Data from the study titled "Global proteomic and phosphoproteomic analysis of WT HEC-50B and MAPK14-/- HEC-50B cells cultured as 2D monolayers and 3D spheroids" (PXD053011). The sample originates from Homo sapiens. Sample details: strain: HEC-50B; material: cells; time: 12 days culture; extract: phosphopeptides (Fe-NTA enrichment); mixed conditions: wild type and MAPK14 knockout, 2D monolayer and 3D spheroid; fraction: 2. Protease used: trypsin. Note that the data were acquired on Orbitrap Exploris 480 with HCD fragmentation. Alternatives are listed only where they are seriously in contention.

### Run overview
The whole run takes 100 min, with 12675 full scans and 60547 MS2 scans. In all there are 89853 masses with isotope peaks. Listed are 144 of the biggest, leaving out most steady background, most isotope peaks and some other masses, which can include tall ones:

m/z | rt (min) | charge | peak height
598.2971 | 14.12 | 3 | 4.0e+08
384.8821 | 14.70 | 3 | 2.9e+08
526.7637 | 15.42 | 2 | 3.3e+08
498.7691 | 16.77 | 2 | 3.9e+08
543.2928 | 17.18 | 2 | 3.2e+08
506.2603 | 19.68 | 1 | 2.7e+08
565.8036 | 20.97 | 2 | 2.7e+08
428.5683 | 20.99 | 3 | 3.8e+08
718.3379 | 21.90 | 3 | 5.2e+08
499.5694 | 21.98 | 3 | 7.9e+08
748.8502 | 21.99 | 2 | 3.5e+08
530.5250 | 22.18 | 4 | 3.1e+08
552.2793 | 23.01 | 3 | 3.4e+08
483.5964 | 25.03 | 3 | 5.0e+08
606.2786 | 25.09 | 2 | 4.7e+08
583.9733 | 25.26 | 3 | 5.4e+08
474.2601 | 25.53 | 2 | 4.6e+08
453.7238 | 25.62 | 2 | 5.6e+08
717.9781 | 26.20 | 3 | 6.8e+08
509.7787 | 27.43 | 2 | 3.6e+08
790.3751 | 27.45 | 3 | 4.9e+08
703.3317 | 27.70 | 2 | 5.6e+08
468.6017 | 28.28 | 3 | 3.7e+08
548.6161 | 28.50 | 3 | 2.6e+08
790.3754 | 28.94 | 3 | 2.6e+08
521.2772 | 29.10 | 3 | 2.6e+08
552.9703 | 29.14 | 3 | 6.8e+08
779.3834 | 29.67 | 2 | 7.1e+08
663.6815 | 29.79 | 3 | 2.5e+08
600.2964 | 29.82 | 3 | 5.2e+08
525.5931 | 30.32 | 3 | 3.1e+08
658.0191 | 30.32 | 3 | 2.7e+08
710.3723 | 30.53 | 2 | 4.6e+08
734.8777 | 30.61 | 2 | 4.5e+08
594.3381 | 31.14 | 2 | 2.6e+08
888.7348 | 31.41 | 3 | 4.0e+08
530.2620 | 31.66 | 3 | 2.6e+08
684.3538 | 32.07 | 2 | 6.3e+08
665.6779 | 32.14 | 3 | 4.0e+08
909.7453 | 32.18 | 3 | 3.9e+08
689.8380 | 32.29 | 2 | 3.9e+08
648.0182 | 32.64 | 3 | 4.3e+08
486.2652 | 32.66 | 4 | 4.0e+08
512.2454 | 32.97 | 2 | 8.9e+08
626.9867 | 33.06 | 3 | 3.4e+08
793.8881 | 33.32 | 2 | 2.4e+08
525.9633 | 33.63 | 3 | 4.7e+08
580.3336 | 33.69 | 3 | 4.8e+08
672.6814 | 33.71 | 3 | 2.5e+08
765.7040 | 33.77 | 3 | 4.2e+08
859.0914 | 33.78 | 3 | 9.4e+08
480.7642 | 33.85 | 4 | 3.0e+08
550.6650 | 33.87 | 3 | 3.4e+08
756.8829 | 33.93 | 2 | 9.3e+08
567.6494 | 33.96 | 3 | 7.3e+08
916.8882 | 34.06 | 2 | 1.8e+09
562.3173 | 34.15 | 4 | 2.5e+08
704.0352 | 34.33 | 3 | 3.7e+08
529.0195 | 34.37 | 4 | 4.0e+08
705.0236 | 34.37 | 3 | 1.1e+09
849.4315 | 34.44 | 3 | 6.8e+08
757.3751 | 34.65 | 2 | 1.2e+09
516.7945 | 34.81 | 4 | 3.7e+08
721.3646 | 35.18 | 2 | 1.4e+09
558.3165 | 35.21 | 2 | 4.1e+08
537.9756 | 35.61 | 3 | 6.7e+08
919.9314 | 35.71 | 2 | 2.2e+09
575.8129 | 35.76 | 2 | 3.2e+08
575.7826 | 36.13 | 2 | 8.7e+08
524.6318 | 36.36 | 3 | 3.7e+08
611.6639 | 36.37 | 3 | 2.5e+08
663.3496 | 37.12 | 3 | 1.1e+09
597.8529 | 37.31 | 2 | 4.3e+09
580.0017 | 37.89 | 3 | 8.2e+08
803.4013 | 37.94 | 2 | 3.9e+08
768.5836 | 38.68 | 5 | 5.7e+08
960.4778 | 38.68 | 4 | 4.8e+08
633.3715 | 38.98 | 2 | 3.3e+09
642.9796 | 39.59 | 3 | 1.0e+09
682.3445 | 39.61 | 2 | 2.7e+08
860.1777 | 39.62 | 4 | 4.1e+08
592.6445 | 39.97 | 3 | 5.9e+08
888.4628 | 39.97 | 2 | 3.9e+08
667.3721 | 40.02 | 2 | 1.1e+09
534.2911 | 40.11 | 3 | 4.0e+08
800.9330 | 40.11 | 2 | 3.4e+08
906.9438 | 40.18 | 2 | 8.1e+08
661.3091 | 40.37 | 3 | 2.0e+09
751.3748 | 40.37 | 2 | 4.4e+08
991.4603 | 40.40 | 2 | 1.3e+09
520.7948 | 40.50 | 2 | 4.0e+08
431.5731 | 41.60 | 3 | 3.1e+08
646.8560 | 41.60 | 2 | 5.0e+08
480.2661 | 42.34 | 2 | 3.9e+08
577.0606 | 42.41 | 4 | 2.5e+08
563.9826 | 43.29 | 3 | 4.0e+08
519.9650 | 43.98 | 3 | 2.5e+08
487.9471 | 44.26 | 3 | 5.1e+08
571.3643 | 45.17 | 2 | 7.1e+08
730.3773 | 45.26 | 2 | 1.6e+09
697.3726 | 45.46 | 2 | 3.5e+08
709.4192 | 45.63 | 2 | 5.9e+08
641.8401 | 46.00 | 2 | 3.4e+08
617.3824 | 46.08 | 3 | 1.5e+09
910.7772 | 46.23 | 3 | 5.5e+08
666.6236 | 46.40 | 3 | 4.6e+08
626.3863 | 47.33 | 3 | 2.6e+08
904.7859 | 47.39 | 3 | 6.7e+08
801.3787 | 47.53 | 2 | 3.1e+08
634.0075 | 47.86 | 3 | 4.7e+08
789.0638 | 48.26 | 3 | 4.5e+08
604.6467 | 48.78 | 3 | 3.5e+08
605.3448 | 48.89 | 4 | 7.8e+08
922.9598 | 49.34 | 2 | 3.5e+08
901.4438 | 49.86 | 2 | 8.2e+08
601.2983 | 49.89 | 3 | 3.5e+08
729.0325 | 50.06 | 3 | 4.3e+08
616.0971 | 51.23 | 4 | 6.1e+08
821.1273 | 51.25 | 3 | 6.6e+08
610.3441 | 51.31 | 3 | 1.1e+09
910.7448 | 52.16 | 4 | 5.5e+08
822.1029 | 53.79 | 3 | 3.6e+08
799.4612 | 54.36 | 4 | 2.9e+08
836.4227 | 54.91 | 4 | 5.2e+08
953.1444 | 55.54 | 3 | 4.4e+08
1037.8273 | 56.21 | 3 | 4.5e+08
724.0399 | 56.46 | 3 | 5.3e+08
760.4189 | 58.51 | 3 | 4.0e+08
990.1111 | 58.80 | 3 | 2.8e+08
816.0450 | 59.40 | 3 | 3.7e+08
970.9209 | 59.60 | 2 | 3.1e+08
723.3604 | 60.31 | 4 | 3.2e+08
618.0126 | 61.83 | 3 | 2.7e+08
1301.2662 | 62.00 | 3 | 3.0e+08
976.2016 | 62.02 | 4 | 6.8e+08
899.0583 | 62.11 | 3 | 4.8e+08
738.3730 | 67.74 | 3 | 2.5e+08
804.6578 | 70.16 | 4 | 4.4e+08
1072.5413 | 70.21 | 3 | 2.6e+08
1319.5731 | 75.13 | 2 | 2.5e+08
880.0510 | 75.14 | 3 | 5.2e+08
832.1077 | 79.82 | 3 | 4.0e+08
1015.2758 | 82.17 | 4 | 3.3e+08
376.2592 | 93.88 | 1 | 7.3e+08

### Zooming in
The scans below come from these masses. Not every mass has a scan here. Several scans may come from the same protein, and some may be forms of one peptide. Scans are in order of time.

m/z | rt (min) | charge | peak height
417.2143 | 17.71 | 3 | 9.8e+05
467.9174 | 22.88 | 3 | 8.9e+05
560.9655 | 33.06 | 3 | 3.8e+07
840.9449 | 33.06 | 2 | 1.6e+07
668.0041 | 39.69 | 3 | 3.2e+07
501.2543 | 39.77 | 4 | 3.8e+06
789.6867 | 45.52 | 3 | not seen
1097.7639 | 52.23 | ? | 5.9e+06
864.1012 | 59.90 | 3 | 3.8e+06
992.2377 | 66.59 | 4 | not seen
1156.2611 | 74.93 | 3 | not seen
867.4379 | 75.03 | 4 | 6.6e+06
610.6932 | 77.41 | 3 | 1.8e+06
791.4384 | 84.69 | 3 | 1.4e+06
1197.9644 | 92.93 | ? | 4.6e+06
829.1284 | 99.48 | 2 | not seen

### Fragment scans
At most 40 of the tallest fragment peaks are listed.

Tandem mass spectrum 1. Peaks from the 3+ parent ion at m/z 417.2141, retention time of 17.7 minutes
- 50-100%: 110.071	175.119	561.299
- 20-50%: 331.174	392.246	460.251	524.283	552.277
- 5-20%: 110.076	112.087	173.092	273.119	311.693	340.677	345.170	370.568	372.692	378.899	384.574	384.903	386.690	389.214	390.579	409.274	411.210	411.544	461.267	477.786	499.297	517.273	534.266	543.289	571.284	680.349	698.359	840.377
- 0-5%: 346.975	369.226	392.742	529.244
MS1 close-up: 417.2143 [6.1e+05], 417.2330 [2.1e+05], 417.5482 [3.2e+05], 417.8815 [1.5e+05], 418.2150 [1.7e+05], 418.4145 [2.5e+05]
Proposed sequence: [TMTpro]-SC[Carbamidomethyl]HTAVDR
Reliability: 99%
From: Serotransferrin (TF, Q29443, Bos taurus), a common contaminant
Annotated peaks: 110.071: imm(H) | 112.087: imm(R-NH3) | 173.092: internal-TA | 175.119: y1 | 273.119: y2-NH3 | 340.677: y6-H2O 2+ | 345.170: b3 2+ | 386.690: b4-H2O 2+ | 389.214: y3 | 392.246: b1 | 411.210: p-H2O 3+ | 411.544: p-H2O 3+ 13C | 460.251: y4 | 524.283: a2 | 534.266: b2-H2O | 543.289: y5-H2O | 552.277: b2 | 561.299: y5 | 680.349: y6-H2O | 698.359: y6 | 840.377: y7-H2O

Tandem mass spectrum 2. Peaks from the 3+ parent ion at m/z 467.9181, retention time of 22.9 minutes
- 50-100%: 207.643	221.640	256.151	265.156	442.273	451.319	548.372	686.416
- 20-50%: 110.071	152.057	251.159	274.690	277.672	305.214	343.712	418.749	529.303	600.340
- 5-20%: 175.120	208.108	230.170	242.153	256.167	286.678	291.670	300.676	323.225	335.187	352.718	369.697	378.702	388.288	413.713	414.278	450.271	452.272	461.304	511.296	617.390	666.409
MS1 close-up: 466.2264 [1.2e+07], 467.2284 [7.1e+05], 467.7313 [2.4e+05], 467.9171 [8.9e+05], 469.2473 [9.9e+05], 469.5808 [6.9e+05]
Proposed sequence: [TMTpro]-HSASS[Phospho]PK[TMTpro]
Reliability: 70%
Runners-up: [TMTpro]-HSAS[Phospho]SPK[TMTpro], 25%
These differ only in where the modification sits.
From: Helicase ARIP4 (RAD54L2, Q9Y4B4)
Annotated peaks, assuming the first: 110.071: imm(H) | 221.640: b1 2+ | 256.151: b2-H2O 2+ | 265.156: b2 2+ | 274.690: y2 2+ | 291.670: b3-H2O 2+ | 300.676: b3 2+ | 305.214: whole tag | 335.187: b4-H2O 2+ | 352.718: y4-H3PO4 2+ | 378.702: b5-H3PO4 2+ | 414.278: a1 | 442.273: b1 | 451.319: y1 | 511.296: b2-H2O | 529.303: b2 | 548.372: y2 | 600.340: b3 | 617.390: y3-H3PO4

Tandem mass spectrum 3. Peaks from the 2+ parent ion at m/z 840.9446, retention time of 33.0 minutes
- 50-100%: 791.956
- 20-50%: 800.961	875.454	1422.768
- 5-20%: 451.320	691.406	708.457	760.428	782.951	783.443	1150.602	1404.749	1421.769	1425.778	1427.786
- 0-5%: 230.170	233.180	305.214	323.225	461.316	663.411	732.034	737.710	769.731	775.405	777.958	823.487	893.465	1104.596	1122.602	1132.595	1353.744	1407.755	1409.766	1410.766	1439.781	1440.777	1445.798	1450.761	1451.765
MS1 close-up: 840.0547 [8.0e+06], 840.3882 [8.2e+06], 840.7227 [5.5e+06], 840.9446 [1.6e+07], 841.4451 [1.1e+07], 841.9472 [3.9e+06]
Proposed sequence: [TMTpro]-RTES[Phospho]DSGLK[TMTpro]
Reliability: 95%
From: A-kinase anchor protein 13 (AKAP13, Q12802)
Annotated peaks: 305.214: whole tag | 451.320: y1 | 461.316: b1 | 663.411: a3 | 691.406: b3 | 708.457: y4 | 760.428: b4-H3PO4 | 791.956: p-H3PO4 2+ | 823.487: y5 | 875.454: b5-H3PO4 | 1122.602: y8-H3PO4 | 1132.595: b8-H3PO4

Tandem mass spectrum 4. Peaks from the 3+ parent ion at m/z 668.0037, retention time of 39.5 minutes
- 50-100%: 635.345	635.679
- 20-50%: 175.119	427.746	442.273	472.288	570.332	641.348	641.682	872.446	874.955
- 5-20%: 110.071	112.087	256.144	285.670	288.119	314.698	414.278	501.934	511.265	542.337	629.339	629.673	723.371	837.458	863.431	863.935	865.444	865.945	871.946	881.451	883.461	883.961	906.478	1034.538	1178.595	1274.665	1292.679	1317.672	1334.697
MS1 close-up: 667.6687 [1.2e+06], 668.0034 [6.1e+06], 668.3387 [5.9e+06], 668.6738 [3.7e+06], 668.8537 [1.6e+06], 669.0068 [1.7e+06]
Proposed sequence: [TMTpro]-HQPWQS[Phospho]PERPLSR
Reliability: 99%
From: Zinc phosphodiesterase ELAC protein 2 (ELAC2, Q9BQ52)
Annotated peaks: 110.071: imm(H) | 112.087: imm(R-NH3) | 175.119: y1 | 285.670: b2 2+ | 314.698: y5 2+ | 414.278: a1 | 427.746: y7 2+ | 442.273: b1 | 472.288: y4 | 542.337: a2 | 570.332: b2 | 635.345: p-H3PO4 3+ | 635.679: p-H3PO4 3+ 13C | 837.458: y7-NH3 | 1334.697: y11-H3PO4

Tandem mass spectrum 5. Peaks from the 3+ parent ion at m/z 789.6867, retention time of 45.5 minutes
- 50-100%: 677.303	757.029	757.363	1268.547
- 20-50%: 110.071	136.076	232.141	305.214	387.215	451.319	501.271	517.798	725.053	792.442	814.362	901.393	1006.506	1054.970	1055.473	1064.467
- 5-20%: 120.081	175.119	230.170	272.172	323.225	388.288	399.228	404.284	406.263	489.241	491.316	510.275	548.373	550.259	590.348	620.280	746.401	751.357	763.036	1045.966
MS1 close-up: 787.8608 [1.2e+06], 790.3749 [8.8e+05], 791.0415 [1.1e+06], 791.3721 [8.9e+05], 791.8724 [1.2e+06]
Proposed sequence: [TMTpro]-DRQS[Phospho]LDGFYSHGMGAEGR
Reliability: 99%
From: A-kinase anchor protein 13 (AKAP13, Q12802)
Annotated peaks: 110.071: imm(H) | 120.081: imm(F) | 136.076: imm(Y) | 175.119: y1 | 232.141: y2 | 305.214: whole tag | 387.215: b4-H3PO4 2+ | 489.241: y5 | 501.271: b6-H3PO4 2+ | 550.259: b6 2+ | 620.280: y6 | 677.303: y7 | 757.029: p-H3PO4 3+ | 757.363: p-H3PO4 3+ 13C | 814.362: y8 | 901.393: y9 | 1064.467: y10 | 1268.547: y12

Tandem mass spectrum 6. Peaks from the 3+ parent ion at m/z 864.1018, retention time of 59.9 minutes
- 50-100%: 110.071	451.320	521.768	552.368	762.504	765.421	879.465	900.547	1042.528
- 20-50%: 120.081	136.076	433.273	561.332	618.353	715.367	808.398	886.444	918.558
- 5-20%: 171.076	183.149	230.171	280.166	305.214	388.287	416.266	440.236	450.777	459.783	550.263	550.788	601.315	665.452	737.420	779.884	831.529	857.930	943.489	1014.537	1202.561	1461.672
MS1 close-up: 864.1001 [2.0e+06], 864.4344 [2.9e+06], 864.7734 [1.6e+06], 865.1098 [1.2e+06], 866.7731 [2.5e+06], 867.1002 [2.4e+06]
Proposed sequence: [TMTpro]-QQGFNYC[Carbamidomethyl]TSAISS[Phospho]PLTK[TMTpro]
Reliability: 99%
From: A-kinase anchor protein 13 (AKAP13, Q12802)
Annotated peaks: 120.081: imm(F) | 136.076: imm(Y) | 305.214: whole tag | 416.266: y5-H3PO4 2+ | 433.273: b1 | 451.320: y1 | 459.783: y6-H3PO4 2+ | 552.368: y2 | 561.332: b2 | 618.353: b3 | 665.452: y3 | 762.504: y4 | 765.421: b4 | 831.529: y5-H3PO4 | 879.465: b5 | 918.558: y6-H3PO4 | 1014.537: a6 | 1042.528: b6 | 1202.561: b7 | 1461.672: b10

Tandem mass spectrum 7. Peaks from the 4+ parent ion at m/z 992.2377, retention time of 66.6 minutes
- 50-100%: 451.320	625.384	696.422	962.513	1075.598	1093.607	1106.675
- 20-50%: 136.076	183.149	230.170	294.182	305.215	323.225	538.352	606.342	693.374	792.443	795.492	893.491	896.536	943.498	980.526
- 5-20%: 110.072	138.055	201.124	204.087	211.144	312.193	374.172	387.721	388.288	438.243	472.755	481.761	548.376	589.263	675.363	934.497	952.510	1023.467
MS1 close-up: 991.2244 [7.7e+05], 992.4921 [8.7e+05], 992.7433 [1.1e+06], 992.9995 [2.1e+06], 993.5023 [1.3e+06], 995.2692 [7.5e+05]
Proposed sequence: [TMTpro]-TAESVTSLPSQNNGTTS[Phospho]PDPFESQPLTVASSK[TMTpro]
Reliability: 50%
Runners-up: [TMTpro]-TAESVTSLPS[Phospho]QNNGTTSPDPFESQPLTVASSK[TMTpro], 15%; [TMTpro]-TAESVTSLPSQNNGTTSPDPFES[Phospho]QPLTVASSK[TMTpro], 10%; [TMTpro]-TAESVTSLPSQNNGTT[Phospho]SPDPFESQPLTVASSK[TMTpro], 5%; something else, 20%
These differ only in where the modification sits.
From: Isoform 2 of Epsin-2 (EPN2, O95208-2) (or a close relative)
Annotated peaks, assuming the first: 183.149: internal-LP-CO | 201.124: internal-VT | 211.144: internal-LP | 294.182: internal-PLT-H2O | 305.215: whole tag | 312.193: internal-PLT | 374.172: internal-PFE | 451.320: y1 | 538.352: y2 | 589.263: internal-PFESQ | 606.342: b3 | 625.384: y3 | 675.363: b4-H2O | 693.374: b4 | 696.422: y4 | 792.443: b5 | 795.492: y5 | 893.491: b6 | 896.536: y6 | 962.513: b7-H2O | 980.526: b7 | 1075.598: b8-H2O | 1093.607: b8 | 1106.675: y8

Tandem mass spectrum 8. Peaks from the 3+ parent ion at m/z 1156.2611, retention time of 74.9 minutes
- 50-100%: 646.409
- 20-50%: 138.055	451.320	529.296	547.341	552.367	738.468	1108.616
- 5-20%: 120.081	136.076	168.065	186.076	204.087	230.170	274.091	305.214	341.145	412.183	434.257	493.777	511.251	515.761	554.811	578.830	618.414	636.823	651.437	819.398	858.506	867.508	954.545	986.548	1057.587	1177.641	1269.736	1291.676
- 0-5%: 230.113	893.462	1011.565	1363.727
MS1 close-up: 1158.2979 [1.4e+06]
Proposed sequence: [TMTpro]-ELVPDQAVISDSTFSLANS[Phospho]PGSESVTK[TMTpro]
Reliability: 85%
Runners-up: something else, 15%
From: A-kinase anchor protein 13 (AKAP13, Q12802)
Annotated peaks: 120.081: imm(F) | 305.214: whole tag | 341.145: internal-PDQ | 412.183: internal-PDQA | 434.257: b1 | 451.320: y1 | 511.251: internal-PDQAV | 547.341: b2 | 552.367: y2 | 554.811: y8 2+ | 618.414: a3 | 646.409: b3 | 651.437: y3 | 738.468: y4 | 867.508: y5 | 954.545: y6 | 986.548: b6 | 1011.565: y7 | 1057.587: b7 | 1108.616: y8 | 1177.641: y9-H3PO4 | 1269.736: b9 | 1291.676: y10-H3PO4

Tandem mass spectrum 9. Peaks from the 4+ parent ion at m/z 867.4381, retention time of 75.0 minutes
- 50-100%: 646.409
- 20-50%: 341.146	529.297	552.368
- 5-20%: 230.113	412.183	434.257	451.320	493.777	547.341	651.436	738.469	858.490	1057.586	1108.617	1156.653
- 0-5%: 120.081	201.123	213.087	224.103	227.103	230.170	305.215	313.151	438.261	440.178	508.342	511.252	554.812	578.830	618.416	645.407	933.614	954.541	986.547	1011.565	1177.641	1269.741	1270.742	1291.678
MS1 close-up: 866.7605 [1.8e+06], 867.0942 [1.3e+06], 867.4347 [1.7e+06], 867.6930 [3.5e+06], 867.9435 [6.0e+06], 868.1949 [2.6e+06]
Same neutral mass as scan 8, at another charge and at about the same time. Shared peaks include that scan's y1, y2, y3, y4, y6, y7, y8 and y8 2+.
Proposed sequence: [TMTpro]-ELVPDQAVISDSTFSLANS[Phospho]PGSESVTK[TMTpro]
Reliability: 75%
Runners-up: something else, 25%
From: A-kinase anchor protein 13 (AKAP13, Q12802), if the peptide is right
Annotated peaks: 120.081: imm(F) | 201.123: internal-IS | 213.087: internal-PD | 305.215: whole tag | 341.146: internal-PDQ | 412.183: internal-PDQA | 434.257: b1 | 451.320: y1 | 511.252: internal-PDQAV | 547.341: b2 | 552.368: y2 | 554.812: y8 2+ | 618.416: a3 | 646.409: b3 | 651.436: y3 | 738.469: y4 | 858.490: b5 | 954.541: y6 | 986.547: b6 | 1011.565: y7 | 1057.586: b7 | 1108.617: y8 | 1156.653: b8 | 1177.641: y9-H3PO4 | 1269.741: b9 | 1270.742: b9 13C | 1291.678: y10-H3PO4

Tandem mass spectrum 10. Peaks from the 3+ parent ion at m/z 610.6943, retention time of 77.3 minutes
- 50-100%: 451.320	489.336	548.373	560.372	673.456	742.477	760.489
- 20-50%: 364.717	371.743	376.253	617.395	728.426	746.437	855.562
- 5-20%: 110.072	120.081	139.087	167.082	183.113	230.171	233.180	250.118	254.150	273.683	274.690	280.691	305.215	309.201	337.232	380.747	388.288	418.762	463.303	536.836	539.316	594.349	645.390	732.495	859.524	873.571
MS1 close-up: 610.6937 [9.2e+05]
Proposed sequence: [TMTpro]-AIALSLLES[Phospho]PK[TMTpro]
Reliability: 99%
From: Ubiquitin carboxyl-terminal hydrolase 28 (USP28, Q96RU2)
Annotated peaks: 274.690: y2 2+ | 305.215: whole tag | 309.201: y3-H3PO4 2+ | 376.253: b1 | 451.320: y1 | 489.336: b2 | 548.373: y2 | 560.372: b3 | 617.395: y3-H3PO4 | 673.456: b4 | 732.495: a5 | 742.477: b5-H2O | 746.437: y4-H3PO4 | 760.489: b5 | 855.562: b6-H2O | 859.524: y5-H3PO4 | 873.571: b6

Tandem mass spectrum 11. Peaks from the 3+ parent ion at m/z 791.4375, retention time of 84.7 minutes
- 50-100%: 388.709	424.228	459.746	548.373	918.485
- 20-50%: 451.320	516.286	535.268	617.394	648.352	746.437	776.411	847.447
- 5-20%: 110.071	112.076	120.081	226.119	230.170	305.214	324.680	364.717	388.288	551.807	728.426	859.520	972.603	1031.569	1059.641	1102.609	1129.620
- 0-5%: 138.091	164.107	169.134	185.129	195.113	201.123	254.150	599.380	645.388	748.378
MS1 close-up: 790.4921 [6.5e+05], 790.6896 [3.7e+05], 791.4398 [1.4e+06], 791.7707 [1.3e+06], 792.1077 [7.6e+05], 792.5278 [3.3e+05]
Relative to scan 10, the neutral mass is about 542.23 Da heavier. The peaks in common include that scan's y1 and y2. Moved by the same mass: scan 10's b1 to 918.485 (b6 here), b2 to 1031.569 (b7 here), b3 to 1102.609 (b8 here).
Proposed sequence: [TMTpro]-DDLQAAIALSLLES[Phospho]PK[TMTpro]
Reliability: 99%
From: Ubiquitin carboxyl-terminal hydrolase 28 (USP28, Q96RU2)
Annotated peaks: 185.129: internal-AI | 201.123: internal-LS | 305.214: whole tag | 451.320: y1 | 535.268: b2 | 548.373: y2 | 617.394: y3-H3PO4 | 648.352: b3 | 746.437: y4-H3PO4 | 776.411: b4 | 847.447: b5 | 859.520: y5-H3PO4 | 918.485: b6 | 972.603: y6-H3PO4 | 1031.569: b7 | 1059.641: y7-H3PO4 | 1102.609: b8

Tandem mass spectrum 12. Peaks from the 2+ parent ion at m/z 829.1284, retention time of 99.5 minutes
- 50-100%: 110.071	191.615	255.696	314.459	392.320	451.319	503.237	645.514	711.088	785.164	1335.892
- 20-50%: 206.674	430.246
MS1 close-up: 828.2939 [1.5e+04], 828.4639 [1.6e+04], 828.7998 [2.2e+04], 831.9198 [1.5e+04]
Proposed sequence: none found

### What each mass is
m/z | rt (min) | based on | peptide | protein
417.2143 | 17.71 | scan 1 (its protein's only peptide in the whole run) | [TMTpro]-SC[Carbamidomethyl]HTAVDR | TF of Bos taurus, a contaminant (rests on one peptide)
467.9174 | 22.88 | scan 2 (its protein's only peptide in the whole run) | [TMTpro]-HSASS[Phospho]PK[TMTpro] (site uncertain) | RAD54L2 (rests on one peptide)
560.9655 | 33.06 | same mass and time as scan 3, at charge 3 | [TMTpro]-RTES[Phospho]DSGLK[TMTpro] | AKAP13
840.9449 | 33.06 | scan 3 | [TMTpro]-RTES[Phospho]DSGLK[TMTpro] | AKAP13
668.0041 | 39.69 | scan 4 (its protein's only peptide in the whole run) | [TMTpro]-HQPWQS[Phospho]PERPLSR | ELAC2 (rests on one peptide)
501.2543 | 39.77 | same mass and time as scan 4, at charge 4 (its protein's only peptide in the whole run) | [TMTpro]-HQPWQS[Phospho]PERPLSR | ELAC2 (rests on one peptide)
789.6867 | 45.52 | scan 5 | [TMTpro]-DRQS[Phospho]LDGFYSHGMGAEGR | AKAP13
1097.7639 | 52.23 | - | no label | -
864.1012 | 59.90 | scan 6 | [TMTpro]-QQGFNYC[Carbamidomethyl]TSAISS[Phospho]PLTK[TMTpro] | AKAP13
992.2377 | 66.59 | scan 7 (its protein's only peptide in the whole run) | [TMTpro]-TAESVTSLPSQNNGTTS[Phospho]PDPFESQPLTVASSK[TMTpro] (site uncertain) | EPN2 (or a close relative) (rests on one peptide)
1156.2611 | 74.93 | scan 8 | [TMTpro]-ELVPDQAVISDSTFSLANS[Phospho]PGSESVTK[TMTpro] | AKAP13
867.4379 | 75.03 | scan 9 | [TMTpro]-ELVPDQAVISDSTFSLANS[Phospho]PGSESVTK[TMTpro] (uncertain) | AKAP13, if the peptide is right
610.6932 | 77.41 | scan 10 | [TMTpro]-AIALSLLES[Phospho]PK[TMTpro] | USP28
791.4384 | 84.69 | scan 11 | [TMTpro]-DDLQAAIALSLLES[Phospho]PK[TMTpro] | USP28
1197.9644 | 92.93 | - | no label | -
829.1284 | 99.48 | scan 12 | no label | -

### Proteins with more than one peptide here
- Scans 3, 5, 6 and 8: 4 peptides of A-kinase anchor protein 13 (AKAP13, Q12802). These scans cover residues 772-798, 1504-1521, 1671-1687 and 2495-2503 of its 2813 residues. Scan 9 may belong here too.
- Scans 10 and 11: 2 peptides of Ubiquitin carboxyl-terminal hydrolase 28 (USP28, Q96RU2). These scans cover residues 100-115 of its 1077 residues.